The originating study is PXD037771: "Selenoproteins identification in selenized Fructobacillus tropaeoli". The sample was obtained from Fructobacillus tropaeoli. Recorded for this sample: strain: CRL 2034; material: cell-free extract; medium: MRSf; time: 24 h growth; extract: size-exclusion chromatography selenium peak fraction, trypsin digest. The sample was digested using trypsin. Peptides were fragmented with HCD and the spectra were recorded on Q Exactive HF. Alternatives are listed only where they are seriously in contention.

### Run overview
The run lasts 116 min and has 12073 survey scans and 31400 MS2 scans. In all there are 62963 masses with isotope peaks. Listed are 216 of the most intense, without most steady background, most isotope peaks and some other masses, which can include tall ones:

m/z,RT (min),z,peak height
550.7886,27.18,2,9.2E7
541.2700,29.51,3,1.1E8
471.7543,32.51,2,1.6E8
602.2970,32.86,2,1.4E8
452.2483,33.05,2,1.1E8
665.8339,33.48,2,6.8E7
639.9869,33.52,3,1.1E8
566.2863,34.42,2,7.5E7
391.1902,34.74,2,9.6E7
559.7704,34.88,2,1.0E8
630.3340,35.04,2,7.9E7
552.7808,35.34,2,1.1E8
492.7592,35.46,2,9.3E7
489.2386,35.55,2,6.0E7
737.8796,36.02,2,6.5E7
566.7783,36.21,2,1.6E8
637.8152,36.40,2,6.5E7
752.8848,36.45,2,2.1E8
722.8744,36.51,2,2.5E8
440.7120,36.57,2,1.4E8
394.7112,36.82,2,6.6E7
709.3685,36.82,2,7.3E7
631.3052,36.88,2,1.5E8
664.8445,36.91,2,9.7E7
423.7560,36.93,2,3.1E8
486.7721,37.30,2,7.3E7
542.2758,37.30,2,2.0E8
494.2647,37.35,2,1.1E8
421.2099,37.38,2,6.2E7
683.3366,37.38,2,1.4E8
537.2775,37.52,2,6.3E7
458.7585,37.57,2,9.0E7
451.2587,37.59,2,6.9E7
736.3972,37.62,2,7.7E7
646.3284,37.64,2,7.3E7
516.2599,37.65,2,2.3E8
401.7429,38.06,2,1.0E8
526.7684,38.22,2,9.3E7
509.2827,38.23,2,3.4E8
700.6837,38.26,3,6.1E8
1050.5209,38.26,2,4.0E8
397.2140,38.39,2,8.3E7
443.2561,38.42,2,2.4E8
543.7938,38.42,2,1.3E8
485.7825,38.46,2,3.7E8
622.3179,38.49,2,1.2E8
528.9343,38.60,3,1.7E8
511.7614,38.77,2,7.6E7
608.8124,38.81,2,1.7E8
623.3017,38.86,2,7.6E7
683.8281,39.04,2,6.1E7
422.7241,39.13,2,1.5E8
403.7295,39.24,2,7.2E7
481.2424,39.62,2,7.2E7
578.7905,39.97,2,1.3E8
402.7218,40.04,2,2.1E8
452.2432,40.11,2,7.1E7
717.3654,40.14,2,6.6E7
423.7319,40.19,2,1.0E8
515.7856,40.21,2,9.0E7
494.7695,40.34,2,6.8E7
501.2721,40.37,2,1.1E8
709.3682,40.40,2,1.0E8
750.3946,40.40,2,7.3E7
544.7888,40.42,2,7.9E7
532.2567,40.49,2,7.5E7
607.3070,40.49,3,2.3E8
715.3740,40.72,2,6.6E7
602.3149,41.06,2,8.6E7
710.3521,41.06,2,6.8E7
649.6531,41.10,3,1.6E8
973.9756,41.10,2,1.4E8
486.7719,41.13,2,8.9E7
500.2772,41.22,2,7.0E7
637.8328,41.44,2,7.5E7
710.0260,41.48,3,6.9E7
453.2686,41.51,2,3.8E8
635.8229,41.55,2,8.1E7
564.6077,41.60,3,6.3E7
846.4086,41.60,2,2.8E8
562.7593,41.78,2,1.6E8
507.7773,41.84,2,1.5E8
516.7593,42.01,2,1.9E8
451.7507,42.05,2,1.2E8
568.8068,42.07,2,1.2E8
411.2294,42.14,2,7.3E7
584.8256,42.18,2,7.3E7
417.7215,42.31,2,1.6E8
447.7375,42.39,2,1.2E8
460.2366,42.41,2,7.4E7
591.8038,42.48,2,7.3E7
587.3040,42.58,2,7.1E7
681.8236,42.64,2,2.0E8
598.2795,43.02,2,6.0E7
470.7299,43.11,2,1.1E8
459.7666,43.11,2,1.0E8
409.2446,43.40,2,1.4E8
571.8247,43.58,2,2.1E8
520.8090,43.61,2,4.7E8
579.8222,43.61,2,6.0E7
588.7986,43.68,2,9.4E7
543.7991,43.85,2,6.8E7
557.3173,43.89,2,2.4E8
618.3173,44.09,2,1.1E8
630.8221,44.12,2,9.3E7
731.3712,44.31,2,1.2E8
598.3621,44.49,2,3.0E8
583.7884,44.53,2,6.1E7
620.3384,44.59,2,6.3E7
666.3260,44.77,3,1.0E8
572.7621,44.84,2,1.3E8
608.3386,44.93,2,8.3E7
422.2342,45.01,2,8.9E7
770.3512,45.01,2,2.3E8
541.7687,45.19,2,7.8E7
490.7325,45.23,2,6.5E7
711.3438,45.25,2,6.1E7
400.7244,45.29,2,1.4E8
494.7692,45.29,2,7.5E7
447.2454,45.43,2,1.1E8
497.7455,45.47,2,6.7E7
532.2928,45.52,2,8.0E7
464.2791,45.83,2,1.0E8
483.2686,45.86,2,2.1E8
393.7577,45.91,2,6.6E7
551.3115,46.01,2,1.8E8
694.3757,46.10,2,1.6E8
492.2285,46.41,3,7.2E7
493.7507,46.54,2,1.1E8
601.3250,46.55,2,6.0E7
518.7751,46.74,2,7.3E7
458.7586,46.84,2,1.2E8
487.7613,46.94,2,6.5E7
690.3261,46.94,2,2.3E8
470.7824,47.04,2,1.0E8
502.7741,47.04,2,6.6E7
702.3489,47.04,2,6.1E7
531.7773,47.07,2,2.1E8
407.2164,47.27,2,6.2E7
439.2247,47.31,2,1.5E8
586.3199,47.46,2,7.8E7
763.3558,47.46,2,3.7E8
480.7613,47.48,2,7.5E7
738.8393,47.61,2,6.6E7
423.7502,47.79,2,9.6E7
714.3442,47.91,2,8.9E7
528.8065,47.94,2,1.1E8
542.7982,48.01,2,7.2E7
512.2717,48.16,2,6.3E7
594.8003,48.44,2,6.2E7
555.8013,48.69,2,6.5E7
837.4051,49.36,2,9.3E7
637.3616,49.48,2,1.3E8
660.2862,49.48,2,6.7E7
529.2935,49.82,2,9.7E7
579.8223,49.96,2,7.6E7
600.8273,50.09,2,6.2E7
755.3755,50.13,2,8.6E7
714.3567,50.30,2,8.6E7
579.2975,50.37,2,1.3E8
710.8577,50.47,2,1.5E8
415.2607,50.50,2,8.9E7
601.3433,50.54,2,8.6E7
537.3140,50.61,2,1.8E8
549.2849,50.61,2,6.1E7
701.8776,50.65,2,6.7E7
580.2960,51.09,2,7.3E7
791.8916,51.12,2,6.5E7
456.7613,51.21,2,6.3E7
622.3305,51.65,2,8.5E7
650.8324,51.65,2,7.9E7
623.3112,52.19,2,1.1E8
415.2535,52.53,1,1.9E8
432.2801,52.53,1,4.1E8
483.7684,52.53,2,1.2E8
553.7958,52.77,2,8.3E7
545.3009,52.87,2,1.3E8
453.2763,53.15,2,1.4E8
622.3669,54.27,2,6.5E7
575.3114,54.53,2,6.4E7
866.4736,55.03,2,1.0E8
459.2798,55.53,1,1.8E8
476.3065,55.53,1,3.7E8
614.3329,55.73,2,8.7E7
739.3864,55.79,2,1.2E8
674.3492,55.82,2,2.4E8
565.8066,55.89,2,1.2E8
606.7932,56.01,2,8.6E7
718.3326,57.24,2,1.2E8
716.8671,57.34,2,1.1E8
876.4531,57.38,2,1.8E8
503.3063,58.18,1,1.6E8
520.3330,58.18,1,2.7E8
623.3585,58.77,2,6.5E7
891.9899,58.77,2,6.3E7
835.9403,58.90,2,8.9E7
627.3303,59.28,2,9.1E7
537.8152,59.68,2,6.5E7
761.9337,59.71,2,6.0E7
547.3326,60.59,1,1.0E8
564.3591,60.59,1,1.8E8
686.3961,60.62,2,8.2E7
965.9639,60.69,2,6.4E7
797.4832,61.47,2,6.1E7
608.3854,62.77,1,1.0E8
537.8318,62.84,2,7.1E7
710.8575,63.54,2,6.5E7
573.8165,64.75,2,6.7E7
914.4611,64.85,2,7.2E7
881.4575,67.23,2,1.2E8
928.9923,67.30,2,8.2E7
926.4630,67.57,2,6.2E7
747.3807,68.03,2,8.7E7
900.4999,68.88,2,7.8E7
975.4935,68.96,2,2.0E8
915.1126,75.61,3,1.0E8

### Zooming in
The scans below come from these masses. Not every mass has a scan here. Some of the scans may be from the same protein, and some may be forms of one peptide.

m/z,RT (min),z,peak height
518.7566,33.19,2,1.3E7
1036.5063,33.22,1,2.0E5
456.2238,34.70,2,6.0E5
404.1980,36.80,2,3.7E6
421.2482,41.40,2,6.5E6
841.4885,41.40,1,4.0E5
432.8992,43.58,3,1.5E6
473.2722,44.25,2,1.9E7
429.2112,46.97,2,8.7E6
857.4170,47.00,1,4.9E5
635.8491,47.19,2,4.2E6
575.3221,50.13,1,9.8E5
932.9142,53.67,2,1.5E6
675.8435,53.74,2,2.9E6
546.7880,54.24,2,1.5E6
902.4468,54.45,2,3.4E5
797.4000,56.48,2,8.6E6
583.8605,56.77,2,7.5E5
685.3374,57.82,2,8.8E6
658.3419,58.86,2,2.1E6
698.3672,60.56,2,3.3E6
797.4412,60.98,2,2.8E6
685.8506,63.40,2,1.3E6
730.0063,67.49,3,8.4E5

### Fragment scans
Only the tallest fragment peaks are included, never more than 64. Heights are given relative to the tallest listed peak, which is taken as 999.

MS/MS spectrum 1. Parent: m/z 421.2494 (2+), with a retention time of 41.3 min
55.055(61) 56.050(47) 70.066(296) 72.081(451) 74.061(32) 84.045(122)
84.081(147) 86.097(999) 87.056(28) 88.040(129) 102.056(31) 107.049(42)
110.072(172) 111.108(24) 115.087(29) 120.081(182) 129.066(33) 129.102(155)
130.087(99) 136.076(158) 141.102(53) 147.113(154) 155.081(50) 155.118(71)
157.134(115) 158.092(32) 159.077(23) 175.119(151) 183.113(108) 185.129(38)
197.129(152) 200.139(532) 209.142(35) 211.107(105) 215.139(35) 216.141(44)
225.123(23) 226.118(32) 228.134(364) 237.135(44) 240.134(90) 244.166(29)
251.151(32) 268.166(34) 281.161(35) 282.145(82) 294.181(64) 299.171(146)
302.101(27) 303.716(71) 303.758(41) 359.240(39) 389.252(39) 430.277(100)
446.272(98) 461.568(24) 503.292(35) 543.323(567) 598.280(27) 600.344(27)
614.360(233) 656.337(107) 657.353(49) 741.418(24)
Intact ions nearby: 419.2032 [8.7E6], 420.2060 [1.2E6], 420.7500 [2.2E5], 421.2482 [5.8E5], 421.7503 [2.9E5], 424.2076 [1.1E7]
Suggested sequence: NLAPGLTR (prob. 99%)
Annotated peaks: imm(P) at 70.066; imm(T) at 74.061; imm(L/I) at 86.097; a1 at 87.056; int PG at 155.081; int LA-CO at 157.134; y1-NH3 at 158.092; y1 at 175.119; int LA at 185.129; int LT-H2O at 197.129; a2 at 200.139; b2-NH3 at 211.107; int LT at 215.139; int APG at 226.118; b2 at 228.134; int PGL at 268.166; b3-H2O at 281.161; b3-NH3 at 282.145; b3 at 299.171; y3 at 389.252; y4 at 446.272; y5 at 543.323; y6 at 614.360

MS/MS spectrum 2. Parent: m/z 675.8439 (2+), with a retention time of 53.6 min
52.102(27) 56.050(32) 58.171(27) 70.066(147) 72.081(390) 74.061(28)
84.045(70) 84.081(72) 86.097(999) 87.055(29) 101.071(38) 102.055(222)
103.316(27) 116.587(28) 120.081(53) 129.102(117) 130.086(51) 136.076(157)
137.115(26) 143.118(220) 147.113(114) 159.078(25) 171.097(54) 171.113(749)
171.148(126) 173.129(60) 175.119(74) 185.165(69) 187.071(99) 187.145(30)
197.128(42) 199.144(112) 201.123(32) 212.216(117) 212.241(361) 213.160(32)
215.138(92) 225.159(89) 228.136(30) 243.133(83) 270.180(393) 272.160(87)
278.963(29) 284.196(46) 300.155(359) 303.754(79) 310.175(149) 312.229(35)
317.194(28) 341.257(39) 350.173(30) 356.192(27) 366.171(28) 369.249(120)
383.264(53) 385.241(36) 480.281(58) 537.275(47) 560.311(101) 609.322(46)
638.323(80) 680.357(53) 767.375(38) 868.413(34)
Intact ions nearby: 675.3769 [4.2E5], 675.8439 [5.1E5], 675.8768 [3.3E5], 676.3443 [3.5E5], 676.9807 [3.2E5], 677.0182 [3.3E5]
Suggested sequence: LGELEEAEGLYK (prob. 99%)
Annotated peaks: imm(E-H2O) at 84.045; imm(K-NH3) at 84.081; imm(L/I) at 86.097; imm(E) at 102.055; y1-H2O at 129.102; y1-NH3 at 130.086; imm(Y) at 136.076; a2 at 143.118; y1 at 147.113; int GE-CO at 159.078; b2 at 171.113; int GE at 187.071; int EL-CO at 215.138; int EL at 243.133; a3 at 272.160; b3 at 300.155; y2 at 310.175; y4 at 480.281; y5 at 609.322; y6 at 680.357
Further peaks fit a co-eluting peptide: AVVVLTETGYAAR [z=2] - y1 at 175.119; b3 at 270.180; y3 at 317.194; b4 at 369.249; y5 at 537.275; y6 at 638.323; y8 at 868.413

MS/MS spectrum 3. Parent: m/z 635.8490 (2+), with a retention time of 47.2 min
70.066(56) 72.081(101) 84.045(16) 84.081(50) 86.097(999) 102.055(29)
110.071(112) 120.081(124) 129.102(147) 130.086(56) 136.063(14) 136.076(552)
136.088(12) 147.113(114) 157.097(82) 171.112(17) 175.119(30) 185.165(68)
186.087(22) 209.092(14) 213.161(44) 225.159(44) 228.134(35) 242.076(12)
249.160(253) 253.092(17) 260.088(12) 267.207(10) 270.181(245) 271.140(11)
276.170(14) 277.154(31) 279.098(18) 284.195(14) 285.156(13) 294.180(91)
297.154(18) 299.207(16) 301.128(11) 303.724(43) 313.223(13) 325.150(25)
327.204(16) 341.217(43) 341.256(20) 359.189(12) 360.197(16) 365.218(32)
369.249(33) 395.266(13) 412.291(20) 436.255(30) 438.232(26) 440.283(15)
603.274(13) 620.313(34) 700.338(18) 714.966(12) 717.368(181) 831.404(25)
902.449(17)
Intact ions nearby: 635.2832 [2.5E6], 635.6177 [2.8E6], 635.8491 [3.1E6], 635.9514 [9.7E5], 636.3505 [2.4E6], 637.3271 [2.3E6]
Suggested sequence: GVLVANPPYGQR (prob. 99%)
Annotated peaks: imm(P) at 70.066; imm(V) at 72.081; imm(Q-NH3) at 84.045; imm(L/I) at 86.097; a2 at 129.102; imm(Y) at 136.076; b2 at 157.097; int VA at 171.112; y1 at 175.119; int VL-CO at 185.165; int AN at 186.087; int VL at 213.161; b3 at 270.181; int LVA at 284.195; int VAN at 285.156; a4 at 341.256; y6(2+) at 359.189; y3 at 360.197; b4 at 369.249; a5 at 412.291; b5 at 440.283; y5 at 620.313; y6-NH3 at 700.338; y6 at 717.368; y7 at 831.404; y8 at 902.449

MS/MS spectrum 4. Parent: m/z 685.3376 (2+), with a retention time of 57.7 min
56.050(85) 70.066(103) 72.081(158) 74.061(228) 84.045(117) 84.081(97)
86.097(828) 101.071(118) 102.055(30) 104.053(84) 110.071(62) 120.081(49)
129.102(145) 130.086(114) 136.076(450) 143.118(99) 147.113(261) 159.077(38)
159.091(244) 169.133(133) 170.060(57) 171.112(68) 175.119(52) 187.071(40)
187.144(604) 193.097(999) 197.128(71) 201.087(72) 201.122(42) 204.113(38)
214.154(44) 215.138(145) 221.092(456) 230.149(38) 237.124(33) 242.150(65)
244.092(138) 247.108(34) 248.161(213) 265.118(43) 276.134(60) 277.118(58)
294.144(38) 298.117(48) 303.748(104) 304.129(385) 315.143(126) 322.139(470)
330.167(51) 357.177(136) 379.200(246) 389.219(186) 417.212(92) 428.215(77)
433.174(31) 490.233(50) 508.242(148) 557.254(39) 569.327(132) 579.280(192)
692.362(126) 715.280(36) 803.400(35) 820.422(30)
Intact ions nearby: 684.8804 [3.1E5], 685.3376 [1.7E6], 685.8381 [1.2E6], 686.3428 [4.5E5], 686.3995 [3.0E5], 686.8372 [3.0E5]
Suggested sequence: GYTIDQLAEMTK (prob. 99%)
Annotated peaks: imm(T) at 74.061; imm(E-H2O) at 84.045; imm(K-NH3) at 84.081; imm(L/I) at 86.097; imm(Q) at 101.071; imm(E) at 102.055; imm(M) at 104.053; y1-H2O at 129.102; y1-NH3 at 130.086; imm(Y) at 136.076; y1 at 147.113; int TI-CO at 187.144; a2 at 193.097; int TI-H2O at 197.128; int AE at 201.087; int QL-CO at 214.154; int TI at 215.138; b2 at 221.092; y2-H2O at 230.149; int YT-CO at 237.124; int QL at 242.150; int DQ at 244.092; int YT-H2O at 247.108; y2 at 248.161; int YT at 265.118; a3 at 294.144; b3-H2O at 304.129; b3 at 322.139; int TID at 330.167; int IDQ at 357.177; y3 at 379.200; b4-H2O at 417.212; int DQLA at 428.215; int AEMT at 433.174; y4-H2O at 490.233; y4 at 508.242; y5 at 579.280; y6 at 692.362; y7-NH3 at 803.400; y7 at 820.422

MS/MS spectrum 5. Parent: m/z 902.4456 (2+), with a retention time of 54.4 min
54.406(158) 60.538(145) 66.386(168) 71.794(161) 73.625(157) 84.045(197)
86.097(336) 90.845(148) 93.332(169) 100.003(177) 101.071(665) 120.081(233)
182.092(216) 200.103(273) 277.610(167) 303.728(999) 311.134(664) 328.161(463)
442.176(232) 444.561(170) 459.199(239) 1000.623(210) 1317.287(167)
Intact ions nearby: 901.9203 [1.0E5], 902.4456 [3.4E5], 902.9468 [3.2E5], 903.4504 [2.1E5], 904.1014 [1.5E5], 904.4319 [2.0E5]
Suggested sequence: QAQMIFQDPQASLNGR (prob. 60%)
Annotated peaks: imm(Q-NH3) at 84.045; imm(L/I) at 86.097; a1 at 101.071; imm(F) at 120.081; b2-H2O at 182.092; b2 at 200.103; b3-NH3 at 311.134; b3 at 328.161; b4-NH3 at 442.176; b4 at 459.199

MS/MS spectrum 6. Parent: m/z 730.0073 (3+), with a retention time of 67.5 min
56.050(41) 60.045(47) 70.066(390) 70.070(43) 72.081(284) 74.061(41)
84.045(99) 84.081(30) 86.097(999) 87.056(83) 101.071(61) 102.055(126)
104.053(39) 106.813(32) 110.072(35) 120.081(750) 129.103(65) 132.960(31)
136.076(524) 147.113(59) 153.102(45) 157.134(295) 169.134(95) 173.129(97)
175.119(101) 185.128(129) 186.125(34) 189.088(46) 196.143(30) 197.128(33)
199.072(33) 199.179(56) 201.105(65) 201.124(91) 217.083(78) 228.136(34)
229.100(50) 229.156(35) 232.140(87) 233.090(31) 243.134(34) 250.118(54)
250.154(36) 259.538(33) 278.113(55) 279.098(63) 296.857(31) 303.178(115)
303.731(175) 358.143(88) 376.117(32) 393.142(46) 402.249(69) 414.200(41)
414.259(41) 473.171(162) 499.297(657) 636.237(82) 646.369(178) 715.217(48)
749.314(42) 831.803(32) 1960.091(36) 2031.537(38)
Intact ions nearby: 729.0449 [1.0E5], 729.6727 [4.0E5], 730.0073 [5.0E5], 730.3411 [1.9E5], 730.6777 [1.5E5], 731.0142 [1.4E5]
Suggested sequence: ALPMEDYLNYDSEFPVAGR picked at isotope +1 (prob. 90%)
Annotated peaks: imm(S) at 60.045; imm(P) at 70.066; imm(V) at 72.081; imm(E-H2O) at 84.045; imm(L/I) at 86.097; imm(N) at 87.056; imm(E) at 102.055; imm(M) at 104.053; imm(F) at 120.081; imm(Y) at 136.076; a2 at 157.134; int PV-CO at 169.134; y1 at 175.119; b2 at 185.128; int SE-CO at 189.088; int PV at 197.128; int SE-H2O at 199.072; int PM-CO at 201.105; int SE at 217.083; int LN at 228.136; int PM at 229.100; y2 at 232.140; int NY-CO at 250.118; y5(2+) at 250.154; int NY at 278.113; int DY at 279.098; y3 at 303.178; int PME at 358.143; int MED at 376.117; int NYD at 393.142; y4 at 402.249; int PMED at 473.171; y5 at 499.297; int PMEDY at 636.237; y6 at 646.369; int PMEDYL at 749.314

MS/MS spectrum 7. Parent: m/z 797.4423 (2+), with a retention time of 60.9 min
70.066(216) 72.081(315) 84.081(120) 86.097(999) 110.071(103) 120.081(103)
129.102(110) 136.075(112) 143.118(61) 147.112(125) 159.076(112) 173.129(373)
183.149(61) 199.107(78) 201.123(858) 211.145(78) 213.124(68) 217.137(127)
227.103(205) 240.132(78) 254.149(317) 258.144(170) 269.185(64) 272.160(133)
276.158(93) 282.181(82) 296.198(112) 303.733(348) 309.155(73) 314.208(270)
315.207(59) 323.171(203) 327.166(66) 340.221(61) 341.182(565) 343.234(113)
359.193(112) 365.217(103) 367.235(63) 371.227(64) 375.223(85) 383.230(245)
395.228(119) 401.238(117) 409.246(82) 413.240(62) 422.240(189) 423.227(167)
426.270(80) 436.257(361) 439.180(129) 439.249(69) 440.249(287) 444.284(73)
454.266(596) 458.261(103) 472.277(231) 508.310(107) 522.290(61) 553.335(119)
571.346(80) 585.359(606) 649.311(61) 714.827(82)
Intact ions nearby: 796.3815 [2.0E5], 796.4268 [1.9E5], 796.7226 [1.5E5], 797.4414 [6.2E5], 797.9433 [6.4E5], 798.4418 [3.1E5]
Suggested sequence: SLLSAVPEPDPIVEK (prob. 99%)
Annotated peaks: imm(P) at 70.066; imm(V) at 72.081; imm(K-NH3) at 84.081; imm(L/I) at 86.097; y1-H2O at 129.102; y1 at 147.112; int SA at 159.076; a2 at 173.129; int PI-CO at 183.149; int PE-CO at 199.107; b2 at 201.123; int PI at 211.145; int PE at 227.103; int LSA-H2O at 254.149; y2-H2O at 258.144; int LSA at 272.160; y2 at 276.158; b3-H2O at 296.198; b3 at 314.208; int LSAV at 371.227; y3 at 375.223; b4-H2O at 383.230; b4 at 401.238; int VPEP at 423.227; int PEPD at 439.180; a5 at 444.284; b5-H2O at 454.266; b5 at 472.277; int PDPIV at 522.290; b6-H2O at 553.335; b6 at 571.346; y5 at 585.359

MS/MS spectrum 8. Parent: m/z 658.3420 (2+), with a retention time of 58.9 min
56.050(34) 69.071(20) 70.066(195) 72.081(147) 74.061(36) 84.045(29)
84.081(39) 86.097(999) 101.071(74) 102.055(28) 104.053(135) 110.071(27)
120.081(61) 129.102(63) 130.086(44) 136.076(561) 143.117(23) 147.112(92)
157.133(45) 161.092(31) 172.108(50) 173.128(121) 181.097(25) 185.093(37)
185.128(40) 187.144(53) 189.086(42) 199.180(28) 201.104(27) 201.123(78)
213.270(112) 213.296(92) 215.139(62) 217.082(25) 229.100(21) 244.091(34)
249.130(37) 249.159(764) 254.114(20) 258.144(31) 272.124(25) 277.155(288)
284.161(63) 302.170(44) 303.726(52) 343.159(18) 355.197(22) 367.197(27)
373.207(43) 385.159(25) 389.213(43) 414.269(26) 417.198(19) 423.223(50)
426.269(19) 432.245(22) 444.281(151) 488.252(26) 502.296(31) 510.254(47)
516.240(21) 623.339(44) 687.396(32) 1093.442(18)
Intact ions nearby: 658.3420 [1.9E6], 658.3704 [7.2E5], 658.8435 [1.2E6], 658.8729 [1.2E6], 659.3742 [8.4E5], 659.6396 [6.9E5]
Suggested sequence: YILTSDLSFEK (prob. 75%)
Annotated peaks: imm(T) at 74.061; imm(E-H2O) at 84.045; imm(K-NH3) at 84.081; imm(L/I) at 86.097; imm(E) at 102.055; imm(F) at 120.081; y1-H2O at 129.102; y1-NH3 at 130.086; imm(Y) at 136.076; y1 at 147.112; int LS-CO at 173.128; int LT-CO at 187.144; int LS at 201.123; int LT at 215.139; a2 at 249.159; y2-H2O at 258.144; b2 at 277.155; int LTSD at 417.198; y3 at 423.223; y4 at 510.254; y5 at 623.339
Further peaks fit a co-eluting peptide: TSIAIDTILNQK [z=2] - b2 at 189.086; b3 at 302.170; b4 at 373.207; y3 at 389.213; y4 at 502.296

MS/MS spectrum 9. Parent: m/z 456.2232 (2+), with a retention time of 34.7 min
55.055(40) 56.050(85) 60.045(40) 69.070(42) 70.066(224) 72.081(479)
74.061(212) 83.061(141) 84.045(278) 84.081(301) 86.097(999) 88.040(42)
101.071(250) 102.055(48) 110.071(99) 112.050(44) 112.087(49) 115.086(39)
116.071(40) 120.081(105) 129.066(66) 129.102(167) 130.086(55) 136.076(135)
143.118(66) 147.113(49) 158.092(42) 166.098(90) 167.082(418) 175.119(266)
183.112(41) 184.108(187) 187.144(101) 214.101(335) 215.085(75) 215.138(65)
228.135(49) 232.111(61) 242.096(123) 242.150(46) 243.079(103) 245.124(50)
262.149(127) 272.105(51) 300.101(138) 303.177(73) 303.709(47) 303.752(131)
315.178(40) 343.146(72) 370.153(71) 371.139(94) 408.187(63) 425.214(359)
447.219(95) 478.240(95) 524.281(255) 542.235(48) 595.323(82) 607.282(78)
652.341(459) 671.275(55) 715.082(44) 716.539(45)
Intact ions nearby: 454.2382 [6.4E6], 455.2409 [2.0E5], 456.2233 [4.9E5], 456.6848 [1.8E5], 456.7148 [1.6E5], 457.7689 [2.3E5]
Suggested sequence: QMGAVYSR (prob. 99%)
Annotated peaks: imm(S) at 60.045; imm(V) at 72.081; imm(Q-NH3) at 84.045; a1 at 101.071; imm(R-NH3) at 112.087; imm(Y) at 136.076; y1-NH3 at 158.092; y1 at 175.119; int GAV at 228.135; a2 at 232.111; b2-H2O at 242.096; b2-NH3 at 243.079; y2-NH3 at 245.124; y2 at 262.149; b3-NH3 at 300.101; b4-H2O at 370.153; b4-NH3 at 371.139; y3-NH3 at 408.187; y3 at 425.214; parent-H2O(2+) at 447.219; y4 at 524.281; y5 at 595.323; y6 at 652.341

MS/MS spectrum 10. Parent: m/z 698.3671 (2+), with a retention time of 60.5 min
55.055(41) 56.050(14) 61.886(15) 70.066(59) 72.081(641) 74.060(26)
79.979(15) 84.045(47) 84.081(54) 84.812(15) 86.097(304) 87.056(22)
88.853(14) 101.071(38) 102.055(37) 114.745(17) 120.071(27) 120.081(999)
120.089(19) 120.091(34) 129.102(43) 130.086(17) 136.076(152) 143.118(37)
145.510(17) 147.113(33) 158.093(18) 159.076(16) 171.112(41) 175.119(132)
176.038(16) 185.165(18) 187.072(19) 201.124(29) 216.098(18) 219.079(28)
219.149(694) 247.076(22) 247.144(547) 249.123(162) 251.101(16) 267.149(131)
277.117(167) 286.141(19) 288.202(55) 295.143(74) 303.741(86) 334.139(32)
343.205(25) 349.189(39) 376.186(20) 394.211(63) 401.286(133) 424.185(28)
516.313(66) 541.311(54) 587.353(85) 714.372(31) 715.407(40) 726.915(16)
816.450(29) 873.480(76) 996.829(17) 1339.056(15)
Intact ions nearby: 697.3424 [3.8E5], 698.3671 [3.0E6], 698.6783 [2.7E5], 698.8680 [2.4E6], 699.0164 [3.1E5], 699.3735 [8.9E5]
Suggested sequence: VFFEGTQADILR (prob. 99%)
Annotated peaks: imm(V) at 72.081; imm(T) at 74.060; imm(E-H2O) at 84.045; imm(L/I) at 86.097; imm(Q) at 101.071; imm(E) at 102.055; imm(F) at 120.081; y1-NH3 at 158.093; int GT at 159.076; y1 at 175.119; int EG at 187.072; a2 at 219.149; b2 at 247.144; int FE-CO at 249.123; int FF-CO at 267.149; int FE at 277.117; y2 at 288.202; int FF at 295.143; int FEG at 334.139; b3 at 394.211; y3 at 401.286; int FFE at 424.185; y4 at 516.313; y5 at 587.353; y6 at 715.407; y7 at 816.450; y8 at 873.480

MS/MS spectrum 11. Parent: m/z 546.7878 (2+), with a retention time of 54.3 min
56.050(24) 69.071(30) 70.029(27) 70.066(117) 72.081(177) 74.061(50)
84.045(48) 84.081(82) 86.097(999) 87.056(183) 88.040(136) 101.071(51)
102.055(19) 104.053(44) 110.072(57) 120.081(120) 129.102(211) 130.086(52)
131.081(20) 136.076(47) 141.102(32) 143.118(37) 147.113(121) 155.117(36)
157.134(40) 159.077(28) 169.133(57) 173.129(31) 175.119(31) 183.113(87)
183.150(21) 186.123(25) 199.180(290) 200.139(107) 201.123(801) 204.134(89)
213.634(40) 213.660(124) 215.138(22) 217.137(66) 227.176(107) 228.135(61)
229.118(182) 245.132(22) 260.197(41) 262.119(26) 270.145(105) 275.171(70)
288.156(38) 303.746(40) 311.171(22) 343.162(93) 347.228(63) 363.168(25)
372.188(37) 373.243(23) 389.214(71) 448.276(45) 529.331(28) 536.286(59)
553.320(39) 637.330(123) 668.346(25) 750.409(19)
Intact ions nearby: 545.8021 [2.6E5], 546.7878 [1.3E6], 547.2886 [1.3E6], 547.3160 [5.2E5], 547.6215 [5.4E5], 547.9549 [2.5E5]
Suggested sequence: DLNLTFNAGK (prob. 99%)
Annotated peaks: imm(T) at 74.061; imm(K-NH3) at 84.081; imm(L/I) at 86.097; imm(N) at 87.056; a1 at 88.040; imm(F) at 120.081; y1-H2O at 129.102; y1-NH3 at 130.086; y1 at 147.113; y2-H2O at 186.123; int LN-CO at 200.139; a2 at 201.123; y2 at 204.134; int LT at 215.138; int LN at 228.135; b2 at 229.118; int FN at 262.119; y3 at 275.171; b3 at 343.162; int TFN at 363.168; y4-NH3 at 372.188; y4 at 389.214; y5 at 536.286; y6 at 637.330; y7 at 750.409

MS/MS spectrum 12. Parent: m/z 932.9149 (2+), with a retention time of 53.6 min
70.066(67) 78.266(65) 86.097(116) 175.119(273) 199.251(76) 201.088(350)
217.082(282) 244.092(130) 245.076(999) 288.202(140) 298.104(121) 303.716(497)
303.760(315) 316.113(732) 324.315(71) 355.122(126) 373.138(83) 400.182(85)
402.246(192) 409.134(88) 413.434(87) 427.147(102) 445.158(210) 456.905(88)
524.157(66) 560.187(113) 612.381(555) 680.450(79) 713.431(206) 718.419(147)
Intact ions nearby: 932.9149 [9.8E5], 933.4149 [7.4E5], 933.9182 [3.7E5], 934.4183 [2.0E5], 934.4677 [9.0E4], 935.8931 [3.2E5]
Suggested sequence: DEAEDQADYDTPLNIR (prob. 99%)
Annotated peaks: imm(P) at 70.066; imm(L/I) at 86.097; y1 at 175.119; int EA at 201.088; a2 at 217.082; int DQ at 244.092; b2 at 245.076; y2 at 288.202; b3-H2O at 298.104; b3 at 316.113; int EDQ-H2O at 355.122; int EDQ at 373.138; y3 at 402.246; b4-H2O at 427.147; b4 at 445.158; b5 at 560.187; y5 at 612.381; y6 at 713.431

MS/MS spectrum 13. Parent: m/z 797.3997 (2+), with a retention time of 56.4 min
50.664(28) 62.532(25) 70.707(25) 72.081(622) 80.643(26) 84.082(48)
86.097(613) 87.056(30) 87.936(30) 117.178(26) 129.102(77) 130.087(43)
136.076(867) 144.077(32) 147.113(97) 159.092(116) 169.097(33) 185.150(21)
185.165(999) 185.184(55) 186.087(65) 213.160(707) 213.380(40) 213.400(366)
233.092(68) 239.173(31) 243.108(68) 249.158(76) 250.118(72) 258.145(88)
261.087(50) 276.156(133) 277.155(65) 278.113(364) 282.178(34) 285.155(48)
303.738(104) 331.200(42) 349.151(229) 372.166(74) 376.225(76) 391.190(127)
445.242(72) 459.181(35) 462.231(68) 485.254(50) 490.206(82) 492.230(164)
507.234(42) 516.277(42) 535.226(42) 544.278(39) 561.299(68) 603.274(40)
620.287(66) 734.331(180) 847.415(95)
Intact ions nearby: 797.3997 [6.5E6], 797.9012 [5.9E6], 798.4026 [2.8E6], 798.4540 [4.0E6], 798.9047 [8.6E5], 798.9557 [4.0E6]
Suggested sequence: VLYNAWLNQTDEK (prob. 99%)
Annotated peaks: imm(V) at 72.081; imm(K-NH3) at 84.082; imm(L/I) at 86.097; imm(N) at 87.056; y1-H2O at 129.102; y1-NH3 at 130.087; imm(Y) at 136.076; y1 at 147.113; imm(W) at 159.092; a2 at 185.165; int NA at 186.087; b2 at 213.160; int NQ at 243.108; int LY-CO at 249.158; int YN-CO at 250.118; y2-H2O at 258.145; y2 at 276.156; int LY at 277.155; int YN at 278.113; int YNA at 349.151; int NAW at 372.166; b3 at 376.225; int NQTD at 459.181; int LYNA at 462.231; y4 at 492.230; int YNAW at 535.226; b5-NH3 at 544.278; b5 at 561.299; y5 at 620.287; y6 at 734.331; y7 at 847.415

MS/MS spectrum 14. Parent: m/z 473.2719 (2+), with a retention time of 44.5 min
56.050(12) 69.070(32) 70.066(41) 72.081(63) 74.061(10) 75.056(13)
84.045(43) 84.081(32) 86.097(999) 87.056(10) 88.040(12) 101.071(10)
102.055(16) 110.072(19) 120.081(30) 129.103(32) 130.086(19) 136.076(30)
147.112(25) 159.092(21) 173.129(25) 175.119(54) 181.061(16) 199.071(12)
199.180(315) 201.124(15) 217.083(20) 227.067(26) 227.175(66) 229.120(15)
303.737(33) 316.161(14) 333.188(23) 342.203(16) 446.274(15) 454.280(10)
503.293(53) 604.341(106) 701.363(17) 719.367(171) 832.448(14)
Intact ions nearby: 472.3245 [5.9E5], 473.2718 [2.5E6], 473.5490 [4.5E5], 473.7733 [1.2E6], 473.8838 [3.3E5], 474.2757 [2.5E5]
Suggested sequence: ILDTGLSAR (prob. 99%)
Annotated peaks: imm(T) at 74.061; imm(L/I) at 86.097; imm(D) at 88.040; int LS-CO at 173.129; y1 at 175.119; int DT-H2O at 199.071; a2 at 199.180; int LS at 201.124; int DT at 217.083; b2 at 227.175; int LD at 229.120; y3-NH3 at 316.161; y3 at 333.188; b3 at 342.203; y4 at 446.274; y5 at 503.293; y6 at 604.341; y7-H2O at 701.363; y7 at 719.367; y8 at 832.448

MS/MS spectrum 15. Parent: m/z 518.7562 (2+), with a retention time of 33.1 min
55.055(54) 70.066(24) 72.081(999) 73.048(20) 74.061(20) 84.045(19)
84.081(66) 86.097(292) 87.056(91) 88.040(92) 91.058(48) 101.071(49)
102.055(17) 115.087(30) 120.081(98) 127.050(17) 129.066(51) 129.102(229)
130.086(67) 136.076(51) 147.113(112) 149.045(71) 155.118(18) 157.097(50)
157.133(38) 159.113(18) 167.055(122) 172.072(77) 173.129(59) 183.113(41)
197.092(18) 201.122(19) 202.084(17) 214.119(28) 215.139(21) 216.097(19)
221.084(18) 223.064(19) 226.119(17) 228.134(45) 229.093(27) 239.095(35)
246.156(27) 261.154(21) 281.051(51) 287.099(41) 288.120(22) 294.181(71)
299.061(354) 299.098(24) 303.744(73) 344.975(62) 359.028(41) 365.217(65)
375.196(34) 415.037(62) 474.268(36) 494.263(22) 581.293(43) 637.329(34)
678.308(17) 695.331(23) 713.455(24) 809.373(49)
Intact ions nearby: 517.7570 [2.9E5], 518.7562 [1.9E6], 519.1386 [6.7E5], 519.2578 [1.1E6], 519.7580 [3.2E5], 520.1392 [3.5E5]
Suggested sequence: AGVNNSEAFK (prob. 99%)
Annotated peaks: imm(V) at 72.081; imm(E-H2O) at 84.045; imm(K-NH3) at 84.081; imm(N) at 87.056; a2 at 101.071; imm(E) at 102.055; imm(F) at 120.081; b2 at 129.066; y1-H2O at 129.102; y1-NH3 at 130.086; y1 at 147.113; b3 at 228.134; int SEA at 288.120; y2 at 294.181; y3 at 365.217; y4 at 494.263; y5 at 581.293; y6-NH3 at 678.308; y6 at 695.331; y7 at 809.373

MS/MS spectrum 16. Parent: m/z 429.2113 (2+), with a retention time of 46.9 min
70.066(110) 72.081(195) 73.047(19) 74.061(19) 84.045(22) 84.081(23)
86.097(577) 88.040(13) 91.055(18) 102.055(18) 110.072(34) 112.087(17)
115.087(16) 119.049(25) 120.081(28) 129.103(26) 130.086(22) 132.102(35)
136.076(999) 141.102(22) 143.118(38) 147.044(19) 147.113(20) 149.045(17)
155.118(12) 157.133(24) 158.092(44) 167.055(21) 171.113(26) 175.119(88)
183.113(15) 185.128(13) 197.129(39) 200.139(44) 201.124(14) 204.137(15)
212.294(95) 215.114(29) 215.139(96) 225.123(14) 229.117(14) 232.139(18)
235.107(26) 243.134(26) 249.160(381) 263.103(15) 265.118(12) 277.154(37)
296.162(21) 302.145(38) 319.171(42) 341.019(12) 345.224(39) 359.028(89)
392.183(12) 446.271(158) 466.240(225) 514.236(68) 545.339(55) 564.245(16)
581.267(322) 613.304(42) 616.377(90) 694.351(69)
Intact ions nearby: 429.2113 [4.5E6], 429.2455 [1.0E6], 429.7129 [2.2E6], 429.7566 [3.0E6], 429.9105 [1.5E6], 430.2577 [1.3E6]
Suggested sequence: YLDFSGR (prob. 99%)
Annotated peaks: imm(L/I) at 86.097; imm(D) at 88.040; imm(R-NH3) at 112.087; imm(F) at 120.081; imm(Y) at 136.076; y1-NH3 at 158.092; y1 at 175.119; int LD-CO at 201.124; y2-NH3 at 215.114; int LD at 229.117; y2 at 232.139; int FS at 235.107; a2 at 249.160; int DF at 263.103; b2 at 277.154; y3-NH3 at 302.145; y3 at 319.171; b3 at 392.183; y4 at 466.240; y5-NH3 at 564.245; y5 at 581.267; y6 at 694.351

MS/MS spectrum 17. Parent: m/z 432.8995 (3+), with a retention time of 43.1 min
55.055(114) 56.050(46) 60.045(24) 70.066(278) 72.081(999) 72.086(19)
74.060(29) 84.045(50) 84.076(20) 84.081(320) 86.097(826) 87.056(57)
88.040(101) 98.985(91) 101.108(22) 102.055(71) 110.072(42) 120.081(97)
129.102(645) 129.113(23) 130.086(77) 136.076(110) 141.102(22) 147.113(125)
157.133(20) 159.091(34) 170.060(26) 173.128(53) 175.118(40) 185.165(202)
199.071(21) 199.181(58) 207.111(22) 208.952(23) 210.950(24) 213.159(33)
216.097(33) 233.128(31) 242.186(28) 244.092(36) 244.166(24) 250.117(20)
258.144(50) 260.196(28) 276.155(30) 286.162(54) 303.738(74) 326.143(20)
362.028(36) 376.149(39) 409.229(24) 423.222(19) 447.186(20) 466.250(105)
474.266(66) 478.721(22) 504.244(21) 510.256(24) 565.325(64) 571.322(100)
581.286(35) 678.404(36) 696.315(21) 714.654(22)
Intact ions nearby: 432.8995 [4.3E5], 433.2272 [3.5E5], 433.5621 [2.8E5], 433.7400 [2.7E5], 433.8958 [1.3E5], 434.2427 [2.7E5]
Suggested sequence: VIKPYDASFEK (prob. 99%)
Annotated peaks: imm(S) at 60.045; imm(P) at 70.066; imm(V) at 72.081; y1(2+) at 74.060; imm(E-H2O) at 84.045; imm(K-NH3) at 84.081; imm(L/I) at 86.097; imm(D) at 88.040; imm(K) at 101.108; imm(E) at 102.055; imm(F) at 120.081; y1-H2O at 129.102; y1-NH3 at 130.086; imm(Y) at 136.076; y1 at 147.113; a2 at 185.165; b2 at 213.159; int IK at 242.186; y2-H2O at 258.144; y2 at 276.155; int PYD at 376.149; y3 at 423.222; int PYDA at 447.186; y8(2+) at 478.721; int KPYD at 504.244; y4 at 510.256; y5 at 581.286; y6 at 696.315

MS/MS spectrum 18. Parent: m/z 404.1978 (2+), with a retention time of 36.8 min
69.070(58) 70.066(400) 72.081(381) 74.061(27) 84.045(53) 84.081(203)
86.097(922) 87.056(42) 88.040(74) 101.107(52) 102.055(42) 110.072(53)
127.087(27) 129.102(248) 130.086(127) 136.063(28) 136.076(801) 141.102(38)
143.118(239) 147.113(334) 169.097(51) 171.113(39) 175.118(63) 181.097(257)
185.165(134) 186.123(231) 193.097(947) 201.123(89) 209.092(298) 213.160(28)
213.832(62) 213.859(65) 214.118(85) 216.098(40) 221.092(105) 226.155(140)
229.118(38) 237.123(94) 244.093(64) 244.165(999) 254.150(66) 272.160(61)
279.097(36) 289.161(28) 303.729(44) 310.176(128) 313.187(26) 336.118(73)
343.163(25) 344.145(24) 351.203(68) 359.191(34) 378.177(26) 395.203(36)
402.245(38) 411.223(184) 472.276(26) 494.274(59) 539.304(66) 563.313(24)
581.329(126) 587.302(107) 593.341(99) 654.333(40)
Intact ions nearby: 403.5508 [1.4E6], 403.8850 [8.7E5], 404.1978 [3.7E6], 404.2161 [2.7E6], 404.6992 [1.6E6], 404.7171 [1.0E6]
Suggested sequence: GYDIDPK (prob. 99%)
Annotated peaks: imm(P) at 70.066; imm(K-NH3) at 84.081; imm(L/I) at 86.097; imm(D) at 88.040; imm(K) at 101.107; y1-H2O at 129.102; y1-NH3 at 130.086; imm(Y) at 136.076; y1 at 147.113; a2 at 193.097; int DI-CO at 201.123; b2 at 221.092; y2-H2O at 226.155; int DI at 229.118; y2 at 244.165; int YD at 279.097; b3 at 336.118; int DID at 344.145; y3 at 359.191; y4 at 472.276; y5 at 587.302

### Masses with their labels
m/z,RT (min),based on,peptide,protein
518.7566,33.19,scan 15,AGVNNSEAFK,Contains Xre-like HTH and DUF4115 domains (RodZ) (A0A3F3H8G6)
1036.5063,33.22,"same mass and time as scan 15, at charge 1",AGVNNSEAFK,Contains Xre-like HTH and DUF4115 domains (RodZ) (A0A3F3H8G6)
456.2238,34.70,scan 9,QMGAVYSR,23S rRNA G2445 N2-methylase RlmL (RlmL) (A0ABN9YJV1)
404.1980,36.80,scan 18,GYDIDPK,23S rRNA G2445 N2-methylase RlmL (RlmL) (A0ABN9YJV1)
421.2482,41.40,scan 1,NLAPGLTR,23S rRNA G2445 N2-methylase RlmL (RlmL) (A0ABN9YJV1)
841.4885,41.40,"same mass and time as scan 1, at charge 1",NLAPGLTR,23S rRNA G2445 N2-methylase RlmL (RlmL) (A0ABN9YJV1)
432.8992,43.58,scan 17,VIKPYDASFEK,ATPase component (AppF) (A0A3F3H2E9)
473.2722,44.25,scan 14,ILDTGLSAR,Integral membrane protein (A0A3F3HBC2)
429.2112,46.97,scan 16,YLDFSGR,Integral membrane protein (A0A3F3HBC2)
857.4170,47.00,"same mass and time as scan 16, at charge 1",YLDFSGR,Integral membrane protein (A0A3F3HBC2)
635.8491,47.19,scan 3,GVLVANPPYGQR,23S rRNA G2445 N2-methylase RlmL (RlmL) (A0ABN9YJV1)
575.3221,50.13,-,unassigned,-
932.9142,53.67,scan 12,DEAEDQADYDTPLNIR,23S rRNA G2445 N2-methylase RlmL (RlmL) (A0ABN9YJV1)
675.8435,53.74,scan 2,LGELEEAEGLYK,23S rRNA G2445 N2-methylase RlmL (RlmL) (A0ABN9YJV1)
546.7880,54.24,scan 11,DLNLTFNAGK,ATPase component (AppF) (A0A3F3H2E9)
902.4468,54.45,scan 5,QAQMIFQDPQASLNGR (uncertain),"ATPase component (AppF) (A0A3F3H2E9), if the peptide is right"
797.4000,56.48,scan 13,VLYNAWLNQTDEK,Contains Xre-like HTH and DUF4115 domains (RodZ) (A0A3F3H8G6)
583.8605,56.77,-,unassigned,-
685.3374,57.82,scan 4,GYTIDQLAEMTK,Contains Xre-like HTH and DUF4115 domains (RodZ) (A0A3F3H8G6)
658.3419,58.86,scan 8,YILTSDLSFEK (uncertain),"23S rRNA G2445 N2-methylase RlmL (RlmL) (A0ABN9YJV1), if the peptide is right"
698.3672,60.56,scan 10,VFFEGTQADILR,23S rRNA G2445 N2-methylase RlmL (RlmL) (A0ABN9YJV1)
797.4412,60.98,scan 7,SLLSAVPEPDPIVEK,ATPase component (AppF) (A0A3F3H2E9)
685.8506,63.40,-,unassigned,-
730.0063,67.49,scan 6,ALPMEDYLNYDSEFPVAGR picked at isotope +1,23S rRNA G2445 N2-methylase RlmL (RlmL) (A0ABN9YJV1)

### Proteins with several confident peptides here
- Scans 1, 2, 3, 6, 9, 10, 12 and 18: 8 peptides of 23S rRNA G2445 N2-methylase RlmL (RlmL) (R53137_KAKDMLNK_00156, A0ABN9YJV1). These scans cover residues 37-48, 80-98, 215-222, 242-264 and 299-330 of its 379 residues. Scan 8 may belong here too.
- Scans 4, 13 and 15: 3 peptides of Contains Xre-like HTH and DUF4115 domains (RodZ) (FTRO_0013670, A0A3F3H8G6). These scans cover residues 21-32, 100-109 and 225-237 of its 289 residues.
- Scans 7, 11 and 17: 3 peptides of ATPase component (AppF) (FTRO_0080140, A0A3F3H2E9). These scans cover residues 14-23, 253-267 and 270-280 of its 311 residues. Scan 5 may belong here too.
- Scans 14 and 16: 2 peptides of Integral membrane protein (FTRO_0050120, A0A3F3HBC2). These scans cover residues 14-20 and 97-105 of its 154 residues.